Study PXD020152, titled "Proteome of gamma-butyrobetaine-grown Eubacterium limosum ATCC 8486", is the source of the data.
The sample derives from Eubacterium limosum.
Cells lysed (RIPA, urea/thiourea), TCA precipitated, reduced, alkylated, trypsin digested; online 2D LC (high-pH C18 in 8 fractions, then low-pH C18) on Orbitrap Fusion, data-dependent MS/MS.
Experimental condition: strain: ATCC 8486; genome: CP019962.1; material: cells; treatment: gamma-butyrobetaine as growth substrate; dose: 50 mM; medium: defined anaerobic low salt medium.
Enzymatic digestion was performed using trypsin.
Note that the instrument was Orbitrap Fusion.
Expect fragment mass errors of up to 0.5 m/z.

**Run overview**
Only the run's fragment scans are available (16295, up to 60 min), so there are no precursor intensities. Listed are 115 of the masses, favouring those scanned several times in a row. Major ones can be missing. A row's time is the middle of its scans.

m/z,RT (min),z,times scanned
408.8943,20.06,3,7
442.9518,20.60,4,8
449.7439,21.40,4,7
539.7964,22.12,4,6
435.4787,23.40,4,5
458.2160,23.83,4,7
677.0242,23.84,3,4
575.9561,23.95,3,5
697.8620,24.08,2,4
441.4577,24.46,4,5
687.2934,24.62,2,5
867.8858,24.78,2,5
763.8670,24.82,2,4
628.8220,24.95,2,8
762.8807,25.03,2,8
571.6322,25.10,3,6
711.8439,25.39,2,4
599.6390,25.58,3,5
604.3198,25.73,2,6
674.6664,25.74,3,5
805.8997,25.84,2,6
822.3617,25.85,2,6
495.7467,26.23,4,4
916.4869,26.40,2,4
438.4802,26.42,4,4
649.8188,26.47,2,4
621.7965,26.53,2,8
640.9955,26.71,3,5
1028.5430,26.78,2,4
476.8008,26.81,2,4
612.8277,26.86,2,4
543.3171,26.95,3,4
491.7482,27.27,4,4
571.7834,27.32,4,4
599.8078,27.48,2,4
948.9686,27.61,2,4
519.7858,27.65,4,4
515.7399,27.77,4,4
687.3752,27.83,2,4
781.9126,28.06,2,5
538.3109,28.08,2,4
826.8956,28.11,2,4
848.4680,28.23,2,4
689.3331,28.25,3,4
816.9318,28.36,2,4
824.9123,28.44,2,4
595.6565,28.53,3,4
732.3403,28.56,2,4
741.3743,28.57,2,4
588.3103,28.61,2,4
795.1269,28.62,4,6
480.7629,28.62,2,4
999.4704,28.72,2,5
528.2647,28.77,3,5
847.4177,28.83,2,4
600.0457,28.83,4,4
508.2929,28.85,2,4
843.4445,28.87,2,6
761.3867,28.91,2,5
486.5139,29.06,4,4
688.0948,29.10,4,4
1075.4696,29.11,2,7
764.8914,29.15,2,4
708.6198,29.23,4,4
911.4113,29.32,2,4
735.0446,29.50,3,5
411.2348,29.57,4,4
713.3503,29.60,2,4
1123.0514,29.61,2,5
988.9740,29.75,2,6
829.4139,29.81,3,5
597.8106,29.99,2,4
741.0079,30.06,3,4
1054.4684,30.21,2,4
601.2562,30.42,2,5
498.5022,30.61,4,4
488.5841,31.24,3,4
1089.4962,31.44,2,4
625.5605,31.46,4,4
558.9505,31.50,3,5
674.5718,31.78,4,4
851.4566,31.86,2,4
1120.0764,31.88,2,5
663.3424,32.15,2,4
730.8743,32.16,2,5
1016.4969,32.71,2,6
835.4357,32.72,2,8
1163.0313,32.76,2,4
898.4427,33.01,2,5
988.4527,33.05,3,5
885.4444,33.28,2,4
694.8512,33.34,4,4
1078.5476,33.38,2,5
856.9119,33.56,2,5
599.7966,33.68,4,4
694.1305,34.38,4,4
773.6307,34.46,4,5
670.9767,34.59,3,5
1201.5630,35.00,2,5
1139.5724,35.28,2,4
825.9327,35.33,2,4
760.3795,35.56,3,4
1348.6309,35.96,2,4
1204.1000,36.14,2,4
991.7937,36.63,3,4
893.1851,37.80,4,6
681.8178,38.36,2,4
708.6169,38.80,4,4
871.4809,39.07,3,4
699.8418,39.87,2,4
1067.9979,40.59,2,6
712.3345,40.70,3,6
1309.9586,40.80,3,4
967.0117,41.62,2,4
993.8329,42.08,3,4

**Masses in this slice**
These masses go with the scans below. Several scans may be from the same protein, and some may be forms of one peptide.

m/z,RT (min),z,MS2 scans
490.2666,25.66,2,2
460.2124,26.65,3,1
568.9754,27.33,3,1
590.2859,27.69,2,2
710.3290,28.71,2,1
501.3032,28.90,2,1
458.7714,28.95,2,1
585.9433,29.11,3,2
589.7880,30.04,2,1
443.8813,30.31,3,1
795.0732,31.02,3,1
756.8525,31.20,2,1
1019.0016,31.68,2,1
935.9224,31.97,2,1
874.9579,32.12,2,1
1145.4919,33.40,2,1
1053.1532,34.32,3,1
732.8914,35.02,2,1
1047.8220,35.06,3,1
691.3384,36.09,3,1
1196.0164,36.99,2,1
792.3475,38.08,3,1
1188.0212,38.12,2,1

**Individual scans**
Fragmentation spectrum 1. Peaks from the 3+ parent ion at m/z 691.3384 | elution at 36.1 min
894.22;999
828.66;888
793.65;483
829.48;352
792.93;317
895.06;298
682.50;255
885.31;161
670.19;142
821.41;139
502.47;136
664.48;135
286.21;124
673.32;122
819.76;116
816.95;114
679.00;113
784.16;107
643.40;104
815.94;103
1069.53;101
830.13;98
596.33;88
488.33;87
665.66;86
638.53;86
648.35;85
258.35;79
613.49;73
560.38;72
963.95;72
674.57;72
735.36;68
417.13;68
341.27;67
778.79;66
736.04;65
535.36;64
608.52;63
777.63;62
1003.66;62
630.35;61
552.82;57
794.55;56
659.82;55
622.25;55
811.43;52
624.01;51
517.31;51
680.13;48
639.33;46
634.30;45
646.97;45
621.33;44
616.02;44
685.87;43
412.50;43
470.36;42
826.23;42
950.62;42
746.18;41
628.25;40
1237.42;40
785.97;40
Fragment ions:
m/z 517.31: y(5)
m/z 664.48: y(6)
m/z 777.63: y(7)
m/z 1003.66: y(9)
m/z 502.47: y(9)²⁺
m/z 621.33: y(11)²⁺
m/z 679.00: y(12)²⁺
m/z 792.93: y(14)²⁺
m/z 828.66: y(15)²⁺
m/z 894.22: y(16)²⁺
m/z 596.33: y(16)³⁺
m/z 286.21: b(3)
m/z 417.13: b(4)
m/z 488.33: b(5)
m/z 1069.53: b(10)
m/z 535.36: b(10)²⁺
m/z 648.35: b(12)²⁺
m/z 670.19: y(12)-H2O²⁺
m/z 784.16: y(14)-H2O²⁺
m/z 819.76: y(15)-H2O²⁺
m/z 470.36: b(5)-H2O
m/z 258.35: a(3)
Peptide candidates:
1. N[Deamidated]GLMADIDHTPEIFEAGIK	0.95

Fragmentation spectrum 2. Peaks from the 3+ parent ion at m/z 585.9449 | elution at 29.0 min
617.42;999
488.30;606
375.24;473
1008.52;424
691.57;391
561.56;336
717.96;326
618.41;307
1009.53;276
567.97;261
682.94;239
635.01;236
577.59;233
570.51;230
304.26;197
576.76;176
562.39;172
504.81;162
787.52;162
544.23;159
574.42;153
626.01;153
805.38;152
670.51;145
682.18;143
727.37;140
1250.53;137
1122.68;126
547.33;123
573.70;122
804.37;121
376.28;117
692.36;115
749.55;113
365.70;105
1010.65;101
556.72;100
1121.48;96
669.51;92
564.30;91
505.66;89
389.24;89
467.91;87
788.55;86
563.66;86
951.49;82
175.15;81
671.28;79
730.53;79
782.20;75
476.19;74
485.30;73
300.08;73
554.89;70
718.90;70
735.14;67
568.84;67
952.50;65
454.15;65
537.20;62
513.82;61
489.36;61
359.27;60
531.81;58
Fragment ions:
m/z 175.15: y(1)
m/z 304.26: y(2)
m/z 375.24: y(3)
m/z 488.30: y(4)
m/z 617.42: y(5)
m/z 730.53: y(6)
m/z 365.70: y(6)²⁺
m/z 787.52: y(7)
m/z 467.91: y(8)²⁺
m/z 749.55: y(12)²⁺
m/z 485.30: b(7)²⁺
m/z 513.82: b(8)²⁺
m/z 570.51: b(9)²⁺
m/z 635.01: b(10)²⁺
m/z 691.57: b(11)²⁺
m/z 804.37: b(6)-H2O
m/z 805.38: b(6)-NH3
m/z 951.49: b(7)-H2O
m/z 476.19: b(7)-H2O²⁺
m/z 1008.52: b(8)-H2O
m/z 504.81: b(8)-H2O²⁺
m/z 561.56: b(9)-H2O²⁺
m/z 626.01: b(10)-H2O²⁺
m/z 717.96: b(12)-H2O²⁺
m/z 376.28: y(3) isotope
m/z 489.36: y(4) isotope
m/z 618.41: y(5) isotope
m/z 788.55: y(7) isotope
m/z 1009.53: b(8)-H2O isotope
Peptide candidates:
1. EEYRDEFGIELAER	0.99

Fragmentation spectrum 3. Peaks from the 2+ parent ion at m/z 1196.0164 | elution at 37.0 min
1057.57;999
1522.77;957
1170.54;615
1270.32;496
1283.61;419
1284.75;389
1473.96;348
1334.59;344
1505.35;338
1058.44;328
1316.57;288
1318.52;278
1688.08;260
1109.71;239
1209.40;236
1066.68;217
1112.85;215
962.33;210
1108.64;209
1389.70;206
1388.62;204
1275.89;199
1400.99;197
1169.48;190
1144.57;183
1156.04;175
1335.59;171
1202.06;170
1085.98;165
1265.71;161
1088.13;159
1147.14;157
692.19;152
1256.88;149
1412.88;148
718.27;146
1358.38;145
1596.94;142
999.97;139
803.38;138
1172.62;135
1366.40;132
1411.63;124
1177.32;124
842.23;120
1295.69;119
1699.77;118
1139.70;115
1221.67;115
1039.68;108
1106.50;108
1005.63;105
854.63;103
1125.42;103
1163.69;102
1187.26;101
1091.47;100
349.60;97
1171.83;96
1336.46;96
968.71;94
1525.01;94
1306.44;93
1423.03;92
Fragment ions:
m/z 692.19: y(5)
m/z 1057.57: y(8)
m/z 1170.54: y(9)
m/z 1283.61: y(10)
m/z 1411.63: y(11)
m/z 1088.13: y(18)²⁺
m/z 1334.59: b(12)
m/z 1699.77: b(15)
m/z 962.33: b(9)-H2O
m/z 1091.47: b(10)-NH3
m/z 1316.57: b(12)-H2O
m/z 1187.26: p-H2O²⁺
m/z 1058.44: y(8) isotope
m/z 1284.75: y(10) isotope
m/z 1335.59: b(12) isotope
Peptide candidates:
1. DTGM[Oxidation]SEDDLQLISDYWETTR	0.90

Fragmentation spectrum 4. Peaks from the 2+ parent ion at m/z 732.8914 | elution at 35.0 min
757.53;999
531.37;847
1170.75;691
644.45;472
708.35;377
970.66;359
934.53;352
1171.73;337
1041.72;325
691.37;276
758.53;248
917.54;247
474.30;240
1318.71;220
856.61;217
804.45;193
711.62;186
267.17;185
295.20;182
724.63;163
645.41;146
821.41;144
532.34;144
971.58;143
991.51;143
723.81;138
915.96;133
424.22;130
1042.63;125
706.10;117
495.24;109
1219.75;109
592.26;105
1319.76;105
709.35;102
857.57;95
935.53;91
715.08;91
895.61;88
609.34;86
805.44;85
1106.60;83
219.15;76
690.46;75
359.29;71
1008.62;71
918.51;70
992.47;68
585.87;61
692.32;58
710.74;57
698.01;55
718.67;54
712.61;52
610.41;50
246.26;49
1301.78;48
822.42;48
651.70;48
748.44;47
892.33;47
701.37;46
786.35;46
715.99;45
Fragment ions:
m/z 246.26: y(2)
m/z 359.29: y(3)
m/z 474.30: y(4)
m/z 531.37: y(5)
m/z 644.45: y(6)
m/z 757.53: y(7)
m/z 856.61: y(8)
m/z 970.66: y(9)
m/z 1041.72: y(10)
m/z 1170.75: y(11)
m/z 585.87: y(11)²⁺
m/z 651.70: y(12)²⁺
m/z 295.20: b(2)
m/z 424.22: b(3)
m/z 495.24: b(4)
m/z 609.34: b(5)
m/z 708.35: b(6)
m/z 821.41: b(7)
m/z 934.53: b(8)
m/z 991.51: b(9)
m/z 1106.60: b(10)
m/z 1219.75: b(11)
m/z 1318.71: b(12)
m/z 592.26: b(5)-NH3
m/z 690.46: b(6)-H2O
m/z 691.37: b(6)-NH3
m/z 804.45: b(7)-NH3
m/z 917.54: b(8)-NH3
m/z 267.17: a(2)
m/z 723.81: p-H2O²⁺
m/z 532.34: y(5) isotope
m/z 645.41: y(6) isotope
m/z 692.32: b(6)-NH3 isotope
m/z 709.35: b(6) isotope
m/z 758.53: y(7) isotope
m/z 805.44: b(7)-NH3 isotope
m/z 822.42: b(7) isotope
m/z 857.57: y(8) isotope
m/z 918.51: b(8)-NH3 isotope
m/z 935.53: b(8) isotope
m/z 971.58: y(9) isotope
m/z 992.47: b(9) isotope
m/z 1042.63: y(10) isotope
m/z 1171.73: y(11) isotope
m/z 1319.76: b(12) isotope
Peptide candidates:
1. YMEANVLLGDIVK	0.99

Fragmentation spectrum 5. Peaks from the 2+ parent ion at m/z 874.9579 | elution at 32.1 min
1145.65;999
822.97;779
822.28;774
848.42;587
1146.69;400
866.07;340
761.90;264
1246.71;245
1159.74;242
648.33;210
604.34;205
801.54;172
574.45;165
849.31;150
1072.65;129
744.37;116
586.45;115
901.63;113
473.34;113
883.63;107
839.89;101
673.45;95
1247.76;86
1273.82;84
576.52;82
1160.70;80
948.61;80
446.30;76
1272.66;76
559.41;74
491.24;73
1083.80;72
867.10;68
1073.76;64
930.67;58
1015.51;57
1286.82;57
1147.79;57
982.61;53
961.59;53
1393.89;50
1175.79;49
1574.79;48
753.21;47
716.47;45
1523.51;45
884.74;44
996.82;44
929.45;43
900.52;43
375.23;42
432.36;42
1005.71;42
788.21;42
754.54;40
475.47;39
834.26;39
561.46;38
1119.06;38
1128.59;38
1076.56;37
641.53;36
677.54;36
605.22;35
Fragment ions:
m/z 432.36: y(3)
m/z 648.33: y(5)
m/z 848.42: y(7)
m/z 961.59: y(8)
m/z 1145.65: y(10)
m/z 1246.71: y(11)
m/z 1393.89: y(12)
m/z 761.90: y(13)²⁺
m/z 604.34: b(5)
m/z 901.63: b(8)
m/z 1574.79: b(14)
m/z 744.37: y(6)-NH3
m/z 1128.59: y(10)-NH3
m/z 586.45: b(5)-H2O
m/z 883.63: b(8)-H2O
m/z 1083.80: b(10)-H2O
m/z 475.47: a(4)
m/z 576.52: a(5)
m/z 673.45: a(6)
m/z 866.07: p-H2O²⁺
m/z 605.22: b(5) isotope
m/z 849.31: y(7) isotope
m/z 884.74: b(8)-H2O isotope
m/z 1146.69: y(10) isotope
m/z 1247.76: y(11) isotope
Peptide candidates:
1. IIEFTPSLSISEEQR	0.99

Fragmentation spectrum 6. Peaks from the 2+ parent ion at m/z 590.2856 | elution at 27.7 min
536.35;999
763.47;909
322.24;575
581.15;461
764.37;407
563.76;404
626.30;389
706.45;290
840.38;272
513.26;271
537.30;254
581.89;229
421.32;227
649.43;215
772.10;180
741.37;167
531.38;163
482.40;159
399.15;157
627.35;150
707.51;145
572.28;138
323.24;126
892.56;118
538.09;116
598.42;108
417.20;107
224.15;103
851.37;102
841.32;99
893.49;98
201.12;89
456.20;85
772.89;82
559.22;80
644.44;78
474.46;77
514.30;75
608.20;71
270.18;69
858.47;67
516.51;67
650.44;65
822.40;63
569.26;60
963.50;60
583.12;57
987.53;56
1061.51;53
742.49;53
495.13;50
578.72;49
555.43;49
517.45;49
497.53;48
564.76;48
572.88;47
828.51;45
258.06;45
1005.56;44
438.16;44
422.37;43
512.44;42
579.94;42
Fragment ions:
m/z 322.24: y(2)
m/z 421.32: y(3)
m/z 536.35: y(4)
m/z 649.43: y(5)
m/z 706.45: y(6)
m/z 763.47: y(7)
m/z 892.56: y(8)
m/z 963.50: y(9)
m/z 482.40: y(9)²⁺
m/z 417.20: b(4)
m/z 531.38: b(6)
m/z 644.44: b(7)
m/z 858.47: b(9)
m/z 1005.56: b(10)
m/z 270.18: b(3)-H2O
m/z 399.15: b(4)-H2O
m/z 456.20: b(5)-H2O
m/z 513.26: b(6)-H2O
m/z 626.30: b(7)-H2O
m/z 741.37: b(8)-H2O
m/z 840.38: b(9)-H2O
m/z 987.53: b(10)-H2O
m/z 581.15: p-H2O²⁺
m/z 422.37: y(3) isotope
m/z 514.30: b(6)-H2O isotope
m/z 537.30: y(4) isotope
m/z 627.35: b(7)-H2O isotope
m/z 650.44: y(5) isotope
m/z 707.51: y(6) isotope
m/z 742.49: b(8)-H2O isotope
m/z 764.37: y(7) isotope
m/z 841.32: b(9)-H2O isotope
Peptide candidates:
1. ESAEGGIDVFR	0.99

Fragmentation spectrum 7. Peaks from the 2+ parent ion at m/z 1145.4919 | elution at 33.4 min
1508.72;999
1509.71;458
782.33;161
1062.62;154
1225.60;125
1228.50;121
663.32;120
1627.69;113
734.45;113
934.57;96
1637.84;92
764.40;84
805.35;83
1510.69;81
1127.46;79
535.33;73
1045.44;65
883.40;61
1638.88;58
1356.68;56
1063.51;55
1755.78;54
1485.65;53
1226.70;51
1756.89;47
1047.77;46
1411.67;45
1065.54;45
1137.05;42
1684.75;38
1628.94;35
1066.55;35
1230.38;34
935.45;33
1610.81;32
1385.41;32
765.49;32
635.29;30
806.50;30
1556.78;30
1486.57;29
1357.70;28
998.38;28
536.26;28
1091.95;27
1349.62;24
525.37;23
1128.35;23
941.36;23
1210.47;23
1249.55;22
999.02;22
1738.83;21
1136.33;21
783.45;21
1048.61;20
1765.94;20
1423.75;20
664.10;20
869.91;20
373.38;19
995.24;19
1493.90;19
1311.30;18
Fragment ions:
m/z 535.33: y(4)
m/z 663.32: y(6)
m/z 734.45: y(7)
m/z 805.35: y(8)
m/z 934.57: y(9)
m/z 1062.62: y(10)
m/z 1225.60: y(11)
m/z 1411.67: y(12)
m/z 1508.72: y(13)
m/z 1637.84: y(14)
m/z 1765.94: y(15)
m/z 883.40: y(15)²⁺
m/z 998.38: y(17)²⁺
m/z 525.37: b(4)
m/z 782.33: b(6)
m/z 1065.54: b(8)
m/z 1228.50: b(9)
m/z 1356.68: b(10)
m/z 1485.65: b(11)
m/z 1556.78: b(12)
m/z 1627.69: b(13)
m/z 1684.75: b(14)
m/z 1755.78: b(15)
m/z 1045.44: y(10)-NH3
m/z 635.29: b(5)-H2O
m/z 764.40: b(6)-H2O
m/z 1210.47: b(9)-H2O
m/z 1610.81: b(13)-NH3
m/z 1738.83: b(15)-NH3
m/z 536.26: y(4) isotope
m/z 765.49: b(6)-H2O isotope
m/z 783.45: b(6) isotope
m/z 806.50: y(8) isotope
m/z 935.45: y(9) isotope
m/z 1063.51: y(10) isotope
m/z 1066.55: b(8) isotope
m/z 1226.70: y(11) isotope
m/z 1357.70: b(10) isotope
m/z 1486.57: b(11) isotope
m/z 1509.71: y(13) isotope
m/z 1638.88: y(14) isotope
m/z 1756.89: b(15) isotope
Peptide candidates:
1. FFDDQEPWYQEAAGAC[Carbamidomethyl]LDK	0.99

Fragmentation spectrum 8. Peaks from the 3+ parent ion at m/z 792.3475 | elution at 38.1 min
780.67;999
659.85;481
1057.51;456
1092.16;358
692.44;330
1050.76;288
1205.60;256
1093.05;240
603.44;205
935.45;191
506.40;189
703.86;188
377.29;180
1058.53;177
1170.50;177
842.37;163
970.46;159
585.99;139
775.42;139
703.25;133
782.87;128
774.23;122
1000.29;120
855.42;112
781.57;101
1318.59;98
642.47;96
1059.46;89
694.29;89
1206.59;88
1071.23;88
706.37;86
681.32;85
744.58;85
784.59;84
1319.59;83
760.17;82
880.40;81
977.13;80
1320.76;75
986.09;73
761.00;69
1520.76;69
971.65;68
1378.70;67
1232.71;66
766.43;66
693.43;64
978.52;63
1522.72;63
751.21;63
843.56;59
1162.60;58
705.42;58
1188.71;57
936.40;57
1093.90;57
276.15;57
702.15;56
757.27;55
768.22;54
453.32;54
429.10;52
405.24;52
Against scan 3, the neutral mass is about 16.00 Da lighter. Recurring here: scan 3's y(5), y(8) and y(9). Moved by the same mass: scan 3's b(12) to 1318.59.
Fragment ions:
m/z 276.15: y(2)
m/z 377.29: y(3)
m/z 506.40: y(4)
m/z 692.44: y(5)
m/z 855.42: y(6)
m/z 970.46: y(7)
m/z 1057.51: y(8)
m/z 1170.50: y(9)
m/z 585.99: y(9)²⁺
m/z 642.47: y(10)²⁺
m/z 706.37: y(11)²⁺
m/z 986.09: y(16)²⁺
m/z 405.24: b(4)
m/z 1205.60: b(11)
m/z 603.44: b(11)²⁺
m/z 1318.59: b(12)
m/z 659.85: b(12)²⁺
m/z 703.25: b(13)²⁺
m/z 1520.76: b(14)
m/z 842.37: b(15)²⁺
m/z 935.45: b(16)²⁺
m/z 1000.29: b(17)²⁺
m/z 1050.76: b(18)²⁺
m/z 977.13: y(16)-H2O²⁺
m/z 1071.23: y(18)-H2O²⁺
m/z 694.29: b(13)-H2O²⁺
m/z 1092.16: b(19)-H2O²⁺
m/z 693.43: y(5) isotope
m/z 971.65: y(7) isotope
m/z 1058.53: y(8) isotope
m/z 1206.59: b(11) isotope
m/z 1319.59: b(12) isotope
Peptide candidates:
1. DTGMSEDDLQLISDYWETTR	0.99

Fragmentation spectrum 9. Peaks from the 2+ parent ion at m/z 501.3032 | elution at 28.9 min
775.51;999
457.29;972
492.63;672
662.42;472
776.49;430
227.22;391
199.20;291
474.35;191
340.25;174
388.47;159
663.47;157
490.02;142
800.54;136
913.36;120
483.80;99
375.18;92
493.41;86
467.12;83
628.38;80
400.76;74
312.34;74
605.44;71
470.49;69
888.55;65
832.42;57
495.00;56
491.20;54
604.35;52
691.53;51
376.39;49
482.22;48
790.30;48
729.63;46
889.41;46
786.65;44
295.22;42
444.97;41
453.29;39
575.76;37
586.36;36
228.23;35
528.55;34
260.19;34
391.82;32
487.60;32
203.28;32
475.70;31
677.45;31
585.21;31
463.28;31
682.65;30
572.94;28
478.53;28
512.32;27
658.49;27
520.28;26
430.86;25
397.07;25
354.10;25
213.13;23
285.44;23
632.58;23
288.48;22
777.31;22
Fragment ions:
m/z 605.44: y(5)
m/z 662.42: y(6)
m/z 775.51: y(7)
m/z 388.47: y(7)²⁺
m/z 888.55: y(8)
m/z 227.22: b(2)
m/z 340.25: b(3)
m/z 512.32: b(5)
m/z 199.20: a(2)
m/z 312.34: a(3)
m/z 492.63: p-H2O²⁺
m/z 663.47: y(6) isotope
m/z 776.49: y(7) isotope
m/z 889.41: y(8) isotope
Peptide candidates:
1. LLLGDTTLR	0.99

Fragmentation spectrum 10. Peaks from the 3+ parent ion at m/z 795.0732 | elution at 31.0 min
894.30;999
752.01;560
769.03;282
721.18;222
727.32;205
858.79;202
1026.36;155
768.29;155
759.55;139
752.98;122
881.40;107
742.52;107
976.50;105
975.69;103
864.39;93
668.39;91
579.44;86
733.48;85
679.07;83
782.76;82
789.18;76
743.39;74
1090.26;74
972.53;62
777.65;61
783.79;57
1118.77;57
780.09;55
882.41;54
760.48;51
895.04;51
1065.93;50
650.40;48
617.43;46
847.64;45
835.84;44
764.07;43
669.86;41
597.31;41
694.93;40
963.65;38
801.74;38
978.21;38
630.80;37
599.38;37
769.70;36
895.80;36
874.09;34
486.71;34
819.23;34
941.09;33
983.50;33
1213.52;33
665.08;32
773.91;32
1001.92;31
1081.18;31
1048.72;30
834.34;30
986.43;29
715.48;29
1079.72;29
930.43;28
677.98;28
Fragment ions:
m/z 752.01: y(13)²⁺
m/z 858.79: y(15)²⁺
m/z 894.30: y(16)²⁺
m/z 975.69: y(17)²⁺
m/z 1026.36: y(18)²⁺
m/z 1090.26: y(19)²⁺
m/z 727.32: y(19)³⁺
m/z 597.31: b(5)
m/z 668.39: b(6)
m/z 881.40: b(8)
m/z 599.38: y(5)-H2O
m/z 579.44: b(5)-H2O
m/z 650.40: b(6)-H2O
m/z 864.39: b(8)-NH3
m/z 882.41: b(8) isotope
Peptide candidates:
1. GFQTYANVPATRPESFLTVER	0.99

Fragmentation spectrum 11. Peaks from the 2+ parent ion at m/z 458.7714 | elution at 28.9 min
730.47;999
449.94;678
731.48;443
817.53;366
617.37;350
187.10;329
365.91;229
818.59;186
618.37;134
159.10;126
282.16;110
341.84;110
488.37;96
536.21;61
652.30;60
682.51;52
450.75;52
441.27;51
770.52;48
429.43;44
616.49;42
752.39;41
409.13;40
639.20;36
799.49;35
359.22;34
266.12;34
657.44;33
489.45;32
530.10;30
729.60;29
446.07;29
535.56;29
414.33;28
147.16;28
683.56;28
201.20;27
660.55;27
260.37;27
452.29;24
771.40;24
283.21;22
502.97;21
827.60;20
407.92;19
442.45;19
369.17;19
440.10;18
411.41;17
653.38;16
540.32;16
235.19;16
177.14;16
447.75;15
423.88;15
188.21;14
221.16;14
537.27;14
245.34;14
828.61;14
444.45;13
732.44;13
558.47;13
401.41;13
Fragment ions:
m/z 147.16: y(1)
m/z 260.37: y(2)
m/z 359.22: y(3)
m/z 488.37: y(4)
m/z 617.37: y(5)
m/z 730.47: y(6)
m/z 365.91: y(6)²⁺
m/z 817.53: y(7)
m/z 187.10: b(2)
m/z 429.43: b(4)
m/z 657.44: b(6)
m/z 770.52: b(7)
m/z 799.49: y(7)-H2O
m/z 282.16: b(3)-H2O
m/z 752.39: b(7)-H2O
m/z 159.10: a(2)
m/z 449.94: p-H2O²⁺
m/z 489.45: y(4) isotope
m/z 618.37: y(5) isotope
m/z 731.48: y(6) isotope
m/z 771.40: b(7) isotope
m/z 818.59: y(7) isotope
Peptide candidates:
1. VSIEEVLK	0.99

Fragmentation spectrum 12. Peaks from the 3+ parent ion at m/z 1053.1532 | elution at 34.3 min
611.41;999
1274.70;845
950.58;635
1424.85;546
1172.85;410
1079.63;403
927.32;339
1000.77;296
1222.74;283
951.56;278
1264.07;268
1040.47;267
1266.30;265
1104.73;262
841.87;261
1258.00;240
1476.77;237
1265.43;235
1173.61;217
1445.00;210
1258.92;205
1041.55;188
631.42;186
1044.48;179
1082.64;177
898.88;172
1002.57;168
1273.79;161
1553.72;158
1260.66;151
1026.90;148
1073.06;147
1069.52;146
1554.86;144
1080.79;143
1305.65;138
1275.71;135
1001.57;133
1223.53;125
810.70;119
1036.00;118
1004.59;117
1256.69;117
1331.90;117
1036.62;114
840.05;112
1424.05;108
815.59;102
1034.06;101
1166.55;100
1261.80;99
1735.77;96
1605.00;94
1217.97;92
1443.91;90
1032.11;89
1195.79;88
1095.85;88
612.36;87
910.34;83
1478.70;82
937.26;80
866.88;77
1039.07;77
Fragment ions:
m/z 611.41: y(5)
m/z 950.58: y(8)
m/z 1079.63: y(9)
m/z 1553.72: y(13)
m/z 841.87: y(14)²⁺
m/z 898.88: y(15)²⁺
m/z 927.32: y(16)²⁺
m/z 1000.77: y(17)²⁺
m/z 1172.85: y(20)²⁺
m/z 1258.00: y(22)²⁺
m/z 1305.65: b(11)
m/z 1476.77: b(13)
m/z 1104.73: b(19)²⁺
m/z 1217.97: b(21)²⁺
m/z 1443.91: b(25)²⁺
m/z 910.34: b(8)-H2O
m/z 612.36: y(5) isotope
m/z 951.56: y(8) isotope
m/z 1080.79: y(9) isotope
m/z 1554.86: y(13) isotope
Peptide candidates:
1. YFGEM[Oxidation]AVNETFGNKPDFDEPEIPEIPR	0.99

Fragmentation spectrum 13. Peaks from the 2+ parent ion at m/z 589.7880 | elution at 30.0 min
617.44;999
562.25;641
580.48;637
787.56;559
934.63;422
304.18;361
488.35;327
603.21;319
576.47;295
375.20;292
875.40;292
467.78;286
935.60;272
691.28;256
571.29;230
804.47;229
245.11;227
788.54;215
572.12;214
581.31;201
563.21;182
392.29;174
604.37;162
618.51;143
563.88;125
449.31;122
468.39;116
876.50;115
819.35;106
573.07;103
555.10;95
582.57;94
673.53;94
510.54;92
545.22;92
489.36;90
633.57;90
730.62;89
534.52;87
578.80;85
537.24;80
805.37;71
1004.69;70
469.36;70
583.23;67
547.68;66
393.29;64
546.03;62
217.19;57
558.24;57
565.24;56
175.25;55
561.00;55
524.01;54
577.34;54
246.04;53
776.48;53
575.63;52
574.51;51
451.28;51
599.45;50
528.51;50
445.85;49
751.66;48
Compared with scan 2, the neutral mass is about 577.25 Da lighter. The peaks in common include scan 2's y(1), y(2), y(3), y(4), y(5), y(6), y(7) and y(8)²⁺.
Fragment ions:
m/z 175.25: y(1)
m/z 304.18: y(2)
m/z 375.20: y(3)
m/z 488.35: y(4)
m/z 617.44: y(5)
m/z 730.62: y(6)
m/z 787.56: y(7)
m/z 934.63: y(8)
m/z 467.78: y(8)²⁺
m/z 245.11: b(2)
m/z 392.29: b(3)
m/z 449.31: b(4)
m/z 562.25: b(5)
m/z 691.28: b(6)
m/z 804.47: b(7)
m/z 875.40: b(8)
m/z 1004.69: b(9)
m/z 599.45: y(5)-H2O
m/z 217.19: a(2)
m/z 776.48: a(7)
m/z 580.48: p-H2O²⁺
m/z 393.29: b(3) isotope
m/z 489.36: y(4) isotope
m/z 563.21: b(5) isotope
m/z 618.51: y(5) isotope
m/z 788.54: y(7) isotope
m/z 805.37: b(7) isotope
m/z 876.50: b(8) isotope
m/z 935.60: y(8) isotope
Peptide candidates:
1. DEFGIELAER	0.99

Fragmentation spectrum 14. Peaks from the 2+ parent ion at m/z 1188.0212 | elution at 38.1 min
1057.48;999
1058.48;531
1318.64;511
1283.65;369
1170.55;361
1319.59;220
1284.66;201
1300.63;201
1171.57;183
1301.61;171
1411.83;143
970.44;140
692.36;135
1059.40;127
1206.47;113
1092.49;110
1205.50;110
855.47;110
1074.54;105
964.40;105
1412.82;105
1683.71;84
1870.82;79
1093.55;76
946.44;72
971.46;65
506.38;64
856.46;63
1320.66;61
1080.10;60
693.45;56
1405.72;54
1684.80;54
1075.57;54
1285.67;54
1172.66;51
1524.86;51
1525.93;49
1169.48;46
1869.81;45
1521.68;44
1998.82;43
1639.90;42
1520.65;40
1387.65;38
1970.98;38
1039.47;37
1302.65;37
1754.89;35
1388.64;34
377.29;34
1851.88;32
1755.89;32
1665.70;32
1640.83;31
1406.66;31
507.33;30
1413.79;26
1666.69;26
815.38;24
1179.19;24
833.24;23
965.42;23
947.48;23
Same neutral mass as scan 8, at another charge and at about the same time. Recurring here: that scan's b(14), y(3), y(4), y(5), y(6), y(7), y(8) and y(9).
Fragment ions:
m/z 377.29: y(3)
m/z 506.38: y(4)
m/z 692.36: y(5)
m/z 855.47: y(6)
m/z 970.44: y(7)
m/z 1057.48: y(8)
m/z 1170.55: y(9)
m/z 1283.65: y(10)
m/z 1411.83: y(11)
m/z 1524.86: y(12)
m/z 1639.90: y(13)
m/z 1754.89: y(14)
m/z 1970.98: y(16)
m/z 1080.10: y(18)²⁺
m/z 964.40: b(9)
m/z 1092.49: b(10)
m/z 1205.50: b(11)
m/z 1318.64: b(12)
m/z 1405.72: b(13)
m/z 1520.65: b(14)
m/z 1683.71: b(15)
m/z 1869.81: b(16)
m/z 1998.82: b(17)
m/z 1039.47: y(8)-H2O
m/z 833.24: b(8)-H2O
m/z 946.44: b(9)-H2O
m/z 1074.54: b(10)-H2O
m/z 1300.63: b(12)-H2O
m/z 1387.65: b(13)-H2O
m/z 1665.70: b(15)-H2O
m/z 1851.88: b(16)-H2O
m/z 1179.19: p-H2O²⁺
m/z 693.45: y(5) isotope
m/z 856.46: y(6) isotope
m/z 947.48: b(9)-H2O isotope
m/z 965.42: b(9) isotope
m/z 971.46: y(7) isotope
m/z 1058.48: y(8) isotope
m/z 1075.57: b(10)-H2O isotope
m/z 1093.55: b(10) isotope
m/z 1171.57: y(9) isotope
m/z 1284.66: y(10) isotope
m/z 1319.59: b(12) isotope
m/z 1406.66: b(13) isotope
m/z 1412.82: y(11) isotope
m/z 1521.68: b(14) isotope
m/z 1525.93: y(12) isotope
m/z 1640.83: y(13) isotope
m/z 1684.80: b(15) isotope
m/z 1755.89: y(14) isotope
Peptide candidates:
1. DTGMSEDDLQLISDYWETTR	0.99

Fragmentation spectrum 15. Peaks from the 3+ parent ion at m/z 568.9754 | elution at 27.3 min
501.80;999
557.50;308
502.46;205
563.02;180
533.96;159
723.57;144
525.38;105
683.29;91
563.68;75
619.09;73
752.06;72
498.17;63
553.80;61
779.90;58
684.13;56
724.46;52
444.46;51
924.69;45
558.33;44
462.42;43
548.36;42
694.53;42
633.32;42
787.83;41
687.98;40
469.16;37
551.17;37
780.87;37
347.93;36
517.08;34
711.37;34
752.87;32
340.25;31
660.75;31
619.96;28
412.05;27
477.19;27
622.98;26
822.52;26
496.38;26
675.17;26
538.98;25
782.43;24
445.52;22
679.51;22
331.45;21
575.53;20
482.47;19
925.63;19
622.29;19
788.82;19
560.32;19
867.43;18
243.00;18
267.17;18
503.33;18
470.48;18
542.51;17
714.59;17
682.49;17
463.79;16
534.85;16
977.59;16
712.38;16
Fragment ions:
m/z 331.45: y(3)
m/z 444.46: y(4)
m/z 557.50: y(5)
m/z 694.53: y(6)
m/z 822.52: y(8)
m/z 412.05: y(8)²⁺
m/z 619.09: y(12)²⁺
m/z 752.06: y(14)²⁺
m/z 501.80: y(14)³⁺
m/z 525.38: y(15)³⁺
m/z 340.25: b(3)
m/z 469.16: b(4)
m/z 711.37: b(6)
m/z 782.43: b(7)
m/z 687.98: b(13)²⁺
m/z 723.57: b(14)²⁺
m/z 683.29: y(13)²⁺ or a(6)
m/z 558.33: y(5) isotope
m/z 712.38: b(6) isotope
Peptide candidates:
1. MAHEIEATGAHILAIK	0.99

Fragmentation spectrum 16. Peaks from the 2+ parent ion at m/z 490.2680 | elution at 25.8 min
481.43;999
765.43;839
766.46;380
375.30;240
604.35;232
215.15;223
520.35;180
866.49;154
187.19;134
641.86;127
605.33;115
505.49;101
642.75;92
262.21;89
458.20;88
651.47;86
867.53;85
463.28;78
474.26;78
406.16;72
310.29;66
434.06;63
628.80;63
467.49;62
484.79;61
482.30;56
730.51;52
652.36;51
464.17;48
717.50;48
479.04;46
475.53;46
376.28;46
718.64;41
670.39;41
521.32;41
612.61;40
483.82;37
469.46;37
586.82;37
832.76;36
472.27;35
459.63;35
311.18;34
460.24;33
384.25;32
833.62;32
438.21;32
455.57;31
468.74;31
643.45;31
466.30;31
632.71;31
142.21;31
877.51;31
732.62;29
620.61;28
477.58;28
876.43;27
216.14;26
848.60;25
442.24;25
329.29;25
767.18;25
Fragment ions:
m/z 310.29: y(2)
m/z 520.35: y(4)
m/z 651.47: y(5)
m/z 765.43: y(6)
m/z 866.49: y(7)
m/z 215.15: b(2)
m/z 329.29: b(3)
m/z 460.24: b(4)
m/z 670.39: b(6)
m/z 442.24: b(4)-H2O
m/z 187.19: a(2)
m/z 481.43: p-H2O²⁺
m/z 521.32: y(4) isotope
m/z 766.46: y(6) isotope
m/z 867.53: y(7) isotope
Peptide candidates:
1. ITNMPLYK	0.99

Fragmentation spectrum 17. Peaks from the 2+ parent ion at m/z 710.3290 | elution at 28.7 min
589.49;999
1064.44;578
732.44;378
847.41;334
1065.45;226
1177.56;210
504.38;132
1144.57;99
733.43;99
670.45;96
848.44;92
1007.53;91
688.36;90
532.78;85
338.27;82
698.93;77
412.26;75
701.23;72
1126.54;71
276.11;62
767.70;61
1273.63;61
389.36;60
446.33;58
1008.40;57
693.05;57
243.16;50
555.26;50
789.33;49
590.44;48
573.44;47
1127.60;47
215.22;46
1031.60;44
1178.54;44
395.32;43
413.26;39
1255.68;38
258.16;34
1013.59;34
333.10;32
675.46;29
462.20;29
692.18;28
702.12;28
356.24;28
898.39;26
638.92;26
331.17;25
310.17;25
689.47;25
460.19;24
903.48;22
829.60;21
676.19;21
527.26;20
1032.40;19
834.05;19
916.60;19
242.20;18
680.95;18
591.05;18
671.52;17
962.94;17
Fragment ions:
m/z 276.11: y(2)
m/z 389.36: y(3)
m/z 732.44: y(6)
m/z 847.41: y(7)
m/z 1007.53: y(8)
m/z 1064.44: y(9)
m/z 532.78: y(9)²⁺
m/z 1177.56: y(10)
m/z 589.49: y(10)²⁺
m/z 243.16: b(2)
m/z 356.24: b(3)
m/z 413.26: b(4)
m/z 573.44: b(5)
m/z 688.36: b(6)
m/z 1031.60: b(9)
m/z 1144.57: b(10)
m/z 258.16: y(2)-H2O
m/z 338.27: b(3)-H2O
m/z 395.32: b(4)-H2O
m/z 555.26: b(5)-H2O
m/z 670.45: b(6)-H2O
m/z 898.39: b(8)-H2O
m/z 1013.59: b(9)-H2O
m/z 1126.54: b(10)-H2O
m/z 1255.68: b(11)-H2O
m/z 215.22: a(2)
m/z 504.38: y(4) or y(8)²⁺
m/z 671.52: b(6)-H2O isotope
m/z 689.47: b(6) isotope
m/z 733.43: y(6) isotope
m/z 848.44: y(7) isotope
m/z 1008.40: y(8) isotope
m/z 1032.40: b(9) isotope
m/z 1065.45: y(9) isotope
m/z 1127.60: b(10)-H2O isotope
m/z 1178.54: y(10) isotope
Peptide candidates:
1. EIIGC[Carbamidomethyl]DPMDIEK	0.99

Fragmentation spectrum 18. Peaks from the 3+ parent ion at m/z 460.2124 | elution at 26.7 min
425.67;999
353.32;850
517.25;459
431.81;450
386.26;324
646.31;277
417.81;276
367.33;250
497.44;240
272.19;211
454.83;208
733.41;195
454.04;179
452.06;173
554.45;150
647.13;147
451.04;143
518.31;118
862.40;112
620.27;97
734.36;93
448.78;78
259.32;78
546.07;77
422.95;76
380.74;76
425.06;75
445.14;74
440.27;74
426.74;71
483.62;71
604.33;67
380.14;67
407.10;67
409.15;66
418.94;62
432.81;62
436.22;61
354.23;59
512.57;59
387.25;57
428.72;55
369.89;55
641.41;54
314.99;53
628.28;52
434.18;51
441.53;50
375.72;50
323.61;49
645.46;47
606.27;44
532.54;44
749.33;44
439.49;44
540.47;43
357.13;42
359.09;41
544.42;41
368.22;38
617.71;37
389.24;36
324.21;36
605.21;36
Fragment ions:
m/z 272.19: y(2)
m/z 386.26: y(3)
m/z 517.25: y(4)
m/z 646.31: y(5)
m/z 454.04: y(7)²⁺
m/z 620.27: b(5)
m/z 733.41: b(6)
m/z 367.33: b(6)²⁺
m/z 862.40: b(7)
m/z 431.81: b(7)²⁺
m/z 497.44: b(8)²⁺
m/z 554.45: b(9)²⁺
m/z 387.25: y(3) isotope
m/z 518.31: y(4) isotope
m/z 647.13: y(5) isotope
m/z 734.36: b(6) isotope
Peptide candidates:
1. GDHYFIEMNPR	0.99

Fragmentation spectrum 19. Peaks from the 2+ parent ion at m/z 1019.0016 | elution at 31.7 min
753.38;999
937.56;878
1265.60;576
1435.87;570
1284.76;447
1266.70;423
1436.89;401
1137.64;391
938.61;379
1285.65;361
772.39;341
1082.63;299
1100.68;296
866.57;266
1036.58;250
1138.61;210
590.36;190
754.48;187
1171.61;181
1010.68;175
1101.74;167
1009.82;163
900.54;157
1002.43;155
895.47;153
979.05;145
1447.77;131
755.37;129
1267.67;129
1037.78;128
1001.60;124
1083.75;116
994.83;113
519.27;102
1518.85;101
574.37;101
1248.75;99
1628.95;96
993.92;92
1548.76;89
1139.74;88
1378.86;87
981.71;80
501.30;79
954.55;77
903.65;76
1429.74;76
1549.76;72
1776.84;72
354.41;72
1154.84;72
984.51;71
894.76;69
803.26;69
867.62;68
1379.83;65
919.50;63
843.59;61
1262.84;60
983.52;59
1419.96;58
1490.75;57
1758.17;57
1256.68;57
Fragment ions:
m/z 519.27: y(4)
m/z 590.36: y(5)
m/z 753.38: y(6)
m/z 866.57: y(7)
m/z 937.56: y(8)
m/z 1036.58: y(9)
m/z 1137.64: y(10)
m/z 1265.60: y(11)
m/z 1378.86: y(12)
m/z 1435.87: y(13)
m/z 1548.76: y(14)
m/z 903.65: y(16)²⁺
m/z 772.39: b(7)
m/z 900.54: b(8)
m/z 1001.60: b(9)
m/z 1100.68: b(10)
m/z 1171.61: b(11)
m/z 1284.76: b(12)
m/z 1447.77: b(13)
m/z 1518.85: b(14)
m/z 501.30: y(4)-H2O
m/z 919.50: y(8)-H2O
m/z 1248.75: y(11)-NH3
m/z 894.76: y(16)-H2O²⁺
m/z 984.51: b(9)-NH3
m/z 1082.63: b(10)-H2O
m/z 1429.74: b(13)-H2O
m/z 1628.95: b(15)-H2O
m/z 574.37: a(5)
m/z 1256.68: a(12)
m/z 1490.75: a(14)
m/z 1009.82: p-H2O²⁺
m/z 867.62: y(7) isotope
m/z 938.61: y(8) isotope
m/z 1083.75: b(10)-H2O isotope
m/z 1101.74: b(10) isotope
m/z 1138.61: y(10) isotope
m/z 1266.70: y(11) isotope
m/z 1285.65: b(12) isotope
m/z 1379.83: y(12) isotope
m/z 1436.89: y(13) isotope
m/z 1549.76: y(14) isotope
Peptide candidates:
1. AC[Carbamidomethyl]QELGIQTVAIYAQEDK	0.99

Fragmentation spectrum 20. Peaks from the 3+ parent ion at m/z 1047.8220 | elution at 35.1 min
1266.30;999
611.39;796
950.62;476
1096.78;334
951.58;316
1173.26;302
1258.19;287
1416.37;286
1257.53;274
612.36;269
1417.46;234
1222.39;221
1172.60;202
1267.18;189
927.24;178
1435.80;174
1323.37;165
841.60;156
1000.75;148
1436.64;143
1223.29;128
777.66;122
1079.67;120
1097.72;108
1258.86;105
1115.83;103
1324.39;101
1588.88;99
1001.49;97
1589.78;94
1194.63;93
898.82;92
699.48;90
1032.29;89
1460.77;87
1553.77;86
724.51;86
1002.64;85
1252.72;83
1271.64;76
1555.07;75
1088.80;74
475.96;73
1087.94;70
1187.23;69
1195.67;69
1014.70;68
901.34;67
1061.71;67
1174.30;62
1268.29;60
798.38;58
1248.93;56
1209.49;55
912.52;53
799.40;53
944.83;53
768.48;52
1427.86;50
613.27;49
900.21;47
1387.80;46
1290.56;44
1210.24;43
Relative to scan 12, this peptide measures about 15.99 Da lighter. The peaks in common include scan 12's y(8), y(9), y(13), y(14)²⁺, y(15)²⁺, y(16)²⁺, y(17)²⁺ and y(20)²⁺. Moved by the same mass, divided by the ion's charge: that scan's b(13) to 1460.77, b(19)²⁺ to 1096.78, b(21)²⁺ to 1209.49, b(25)²⁺ to 1435.80.
Fragment ions:
m/z 611.39: y(5)
m/z 724.51: y(6)
m/z 950.62: y(8)
m/z 475.96: y(8)²⁺
m/z 1079.67: y(9)
m/z 1194.63: y(10)
m/z 1553.77: y(13)
m/z 777.66: y(13)²⁺
m/z 841.60: y(14)²⁺
m/z 898.82: y(15)²⁺
m/z 927.24: y(16)²⁺
m/z 1000.75: y(17)²⁺
m/z 1115.83: y(19)²⁺
m/z 1172.60: y(20)²⁺
m/z 1222.39: y(21)²⁺
m/z 1323.37: y(23)²⁺
m/z 1387.80: y(24)²⁺
m/z 1416.37: y(25)²⁺
m/z 944.83: y(25)³⁺
m/z 699.48: b(6)
m/z 798.38: b(7)
m/z 912.52: b(8)
m/z 1460.77: b(13)
m/z 1588.88: b(14)
m/z 901.34: b(16)²⁺
m/z 1032.29: b(18)²⁺
m/z 1096.78: b(19)²⁺
m/z 1209.49: b(21)²⁺
m/z 1266.30: b(22)²⁺
m/z 1435.80: b(25)²⁺
m/z 1061.71: y(9)-H2O
m/z 768.48: y(13)-H2O²⁺
m/z 1271.64: b(11)-H2O
m/z 612.36: y(5) isotope
m/z 951.58: y(8) isotope
m/z 1195.67: y(10) isotope
m/z 1589.78: b(14) isotope
Peptide candidates:
1. YFGEMAVNETFGNKPDFDEPEIPEIPR	0.99

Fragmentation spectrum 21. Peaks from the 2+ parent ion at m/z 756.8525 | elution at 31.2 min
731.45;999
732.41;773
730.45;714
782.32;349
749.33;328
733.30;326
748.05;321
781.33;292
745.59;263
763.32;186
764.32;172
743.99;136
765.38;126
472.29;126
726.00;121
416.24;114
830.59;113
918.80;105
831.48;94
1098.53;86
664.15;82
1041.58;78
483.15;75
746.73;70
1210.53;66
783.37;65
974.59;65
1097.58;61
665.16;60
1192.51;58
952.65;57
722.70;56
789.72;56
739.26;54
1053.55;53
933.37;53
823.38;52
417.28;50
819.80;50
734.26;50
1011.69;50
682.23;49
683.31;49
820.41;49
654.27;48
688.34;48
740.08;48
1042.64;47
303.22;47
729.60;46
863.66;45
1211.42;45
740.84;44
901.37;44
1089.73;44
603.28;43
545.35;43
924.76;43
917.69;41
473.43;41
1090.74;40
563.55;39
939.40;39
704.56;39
Fragment ions:
m/z 303.22: y(2)
m/z 416.24: y(3)
m/z 563.55: y(4)
m/z 731.45: y(6)
m/z 830.59: y(7)
m/z 917.69: y(8)
m/z 974.59: y(9)
m/z 1089.73: y(10)
m/z 682.23: b(6)
m/z 781.33: b(7)
m/z 664.15: b(6)-H2O
m/z 763.32: b(7)-H2O
m/z 654.27: a(6)
Peptide candidates:
1. DC[Carbamidomethyl]FDGSVPAFIQR picked at isotope +1	0.99

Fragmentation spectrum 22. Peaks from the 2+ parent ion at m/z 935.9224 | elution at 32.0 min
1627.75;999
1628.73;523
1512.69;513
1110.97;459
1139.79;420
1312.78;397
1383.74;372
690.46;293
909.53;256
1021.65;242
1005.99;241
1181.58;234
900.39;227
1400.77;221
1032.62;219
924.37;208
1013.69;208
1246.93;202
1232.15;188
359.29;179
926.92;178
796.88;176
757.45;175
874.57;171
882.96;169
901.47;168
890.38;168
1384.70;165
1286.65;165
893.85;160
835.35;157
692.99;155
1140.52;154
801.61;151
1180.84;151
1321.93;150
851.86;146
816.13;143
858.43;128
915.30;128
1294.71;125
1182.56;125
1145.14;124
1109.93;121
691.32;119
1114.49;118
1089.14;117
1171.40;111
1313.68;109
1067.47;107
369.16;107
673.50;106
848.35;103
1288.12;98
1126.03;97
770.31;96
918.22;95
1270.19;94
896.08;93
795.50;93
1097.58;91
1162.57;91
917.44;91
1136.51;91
Fragment ions:
m/z 359.29: y(3)
m/z 757.45: y(7)
m/z 858.43: y(8)
m/z 1021.65: y(9)
m/z 1181.58: y(10)
m/z 1312.78: y(11)
m/z 1383.74: y(12)
m/z 690.46: b(6)
m/z 1114.49: b(9)
m/z 1171.40: b(10)
m/z 1286.65: b(11)
m/z 1512.69: b(13)
m/z 1627.75: b(14)
m/z 1294.71: y(11)-H2O
m/z 926.92: p-H2O²⁺
m/z 691.32: b(6) isotope
m/z 1182.56: y(10) isotope
m/z 1313.68: y(11) isotope
m/z 1384.70: y(12) isotope
m/z 1628.73: b(14) isotope
Peptide candidates:
1. VC[Carbamidomethyl]EVAMC[Carbamidomethyl]YTGDILDPK	0.99

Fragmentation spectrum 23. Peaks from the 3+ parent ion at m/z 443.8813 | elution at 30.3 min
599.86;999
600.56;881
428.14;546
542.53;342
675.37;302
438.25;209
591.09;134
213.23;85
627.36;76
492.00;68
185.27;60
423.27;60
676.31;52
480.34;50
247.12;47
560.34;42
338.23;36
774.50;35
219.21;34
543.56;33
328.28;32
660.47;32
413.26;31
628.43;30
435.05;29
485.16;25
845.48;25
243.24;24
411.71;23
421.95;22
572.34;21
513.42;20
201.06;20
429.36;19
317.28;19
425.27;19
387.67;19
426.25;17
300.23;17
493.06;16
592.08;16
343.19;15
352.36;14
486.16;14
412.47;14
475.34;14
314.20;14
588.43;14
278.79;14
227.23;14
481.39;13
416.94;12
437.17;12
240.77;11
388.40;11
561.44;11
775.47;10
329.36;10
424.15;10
Fragment ions:
m/z 480.34: y(4)
m/z 627.36: y(5)
m/z 774.50: y(6)
m/z 845.48: y(7)
m/z 423.27: y(7)²⁺
m/z 492.00: y(8)²⁺
m/z 542.53: y(9)²⁺
m/z 599.86: y(10)²⁺
m/z 247.12: b(2)
m/z 485.16: b(4)
m/z 591.09: y(10)-H2O²⁺
m/z 219.21: a(2)
m/z 438.25: p-H2O³⁺
m/z 481.39: y(4) isotope
m/z 628.43: y(5) isotope
m/z 775.47: y(6) isotope
Peptide candidates:
1. MDTHAFFYGLK	0.99

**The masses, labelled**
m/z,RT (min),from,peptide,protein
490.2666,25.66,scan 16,ITNMPLYK,Dipeptide epimerase (A0AAC9W3Q7)
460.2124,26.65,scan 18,GDHYFIEMNPR,Pyruvate carboxylase (A0ABT5UR63)
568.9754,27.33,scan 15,MAHEIEATGAHILAIK,Pyruvate carboxylase (A0ABT5UR63)
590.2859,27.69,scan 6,ESAEGGIDVFR,Pyruvate carboxylase (A0ABT5UR63)
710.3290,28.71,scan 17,EIIGC[Carbamidomethyl]DPMDIEK,Dipeptide epimerase (A0AAC9W3Q7)
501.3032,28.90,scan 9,LLLGDTTLR,Pyruvate carboxylase (A0ABT5UR63)
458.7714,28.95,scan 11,VSIEEVLK,Pyruvate carboxylase (A0ABT5UR63)
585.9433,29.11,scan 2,EEYRDEFGIELAER,Pyruvate carboxylase (A0ABT5UR63)
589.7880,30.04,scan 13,DEFGIELAER,Pyruvate carboxylase (A0ABT5UR63)
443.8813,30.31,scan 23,MDTHAFFYGLK,Pyruvate carboxylase (A0ABT5UR63)
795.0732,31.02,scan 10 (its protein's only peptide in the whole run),GFQTYANVPATRPESFLTVER,Phage protein (A0AAC9W3P3) (rests on one peptide)
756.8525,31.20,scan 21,DC[Carbamidomethyl]FDGSVPAFIQR picked at isotope +1,Histidinol-phosphatase (A0AAC9W495)
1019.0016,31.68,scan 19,AC[Carbamidomethyl]QELGIQTVAIYAQEDK,Pyruvate carboxylase (A0ABT5UR63)
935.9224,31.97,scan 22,VC[Carbamidomethyl]EVAMC[Carbamidomethyl]YTGDILDPK,Pyruvate carboxylase (A0ABT5UR63)
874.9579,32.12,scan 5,IIEFTPSLSISEEQR,Pyruvate carboxylase (A0ABT5UR63)
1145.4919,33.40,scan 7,FFDDQEPWYQEAAGAC[Carbamidomethyl]LDK,Histidinol-phosphatase (A0AAC9W495)
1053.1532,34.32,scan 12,YFGEM[Oxidation]AVNETFGNKPDFDEPEIPEIPR,Pyruvate carboxylase (A0ABT5UR63)
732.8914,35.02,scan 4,YMEANVLLGDIVK,Pyruvate carboxylase (A0ABT5UR63)
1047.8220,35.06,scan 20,YFGEMAVNETFGNKPDFDEPEIPEIPR,Pyruvate carboxylase (A0ABT5UR63)
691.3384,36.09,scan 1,N[Deamidated]GLMADIDHTPEIFEAGIK,Histidinol-phosphatase (A0AAC9W495)
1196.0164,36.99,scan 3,DTGM[Oxidation]SEDDLQLISDYWETTR,Pyruvate carboxylase (A0ABT5UR63)
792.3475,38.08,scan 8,DTGMSEDDLQLISDYWETTR,Pyruvate carboxylase (A0ABT5UR63)
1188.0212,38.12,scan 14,DTGMSEDDLQLISDYWETTR,Pyruvate carboxylase (A0ABT5UR63)

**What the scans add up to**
- Scans 1, 7 and 21: 3 peptides of Histidinol-phosphatase (B2M23_15645, A0AAC9W495). These scans cover residues 116-147 and 179-197 of its 281 residues.
- Scans 2, 3, 4, 5, 6, 8, 9, 11, 12, 13, 14, 15, 18, 19, 20, 22 and 23: 14 peptides of Pyruvate carboxylase (PTZ04_14255, A0ABT5UR63). These scans cover residues 22-39, 241-255, 285-295, 473-499, 528-536, 630-640, 653-660, 664-679, 691-706, 787-806, 856-868, 954-967 and 995-1005 of its 1142 residues.
- Scans 16 and 17: 2 peptides of Dipeptide epimerase (B2M23_13700, A0AAC9W3Q7). These scans cover residues 72-83 and 113-120 of its 354 residues.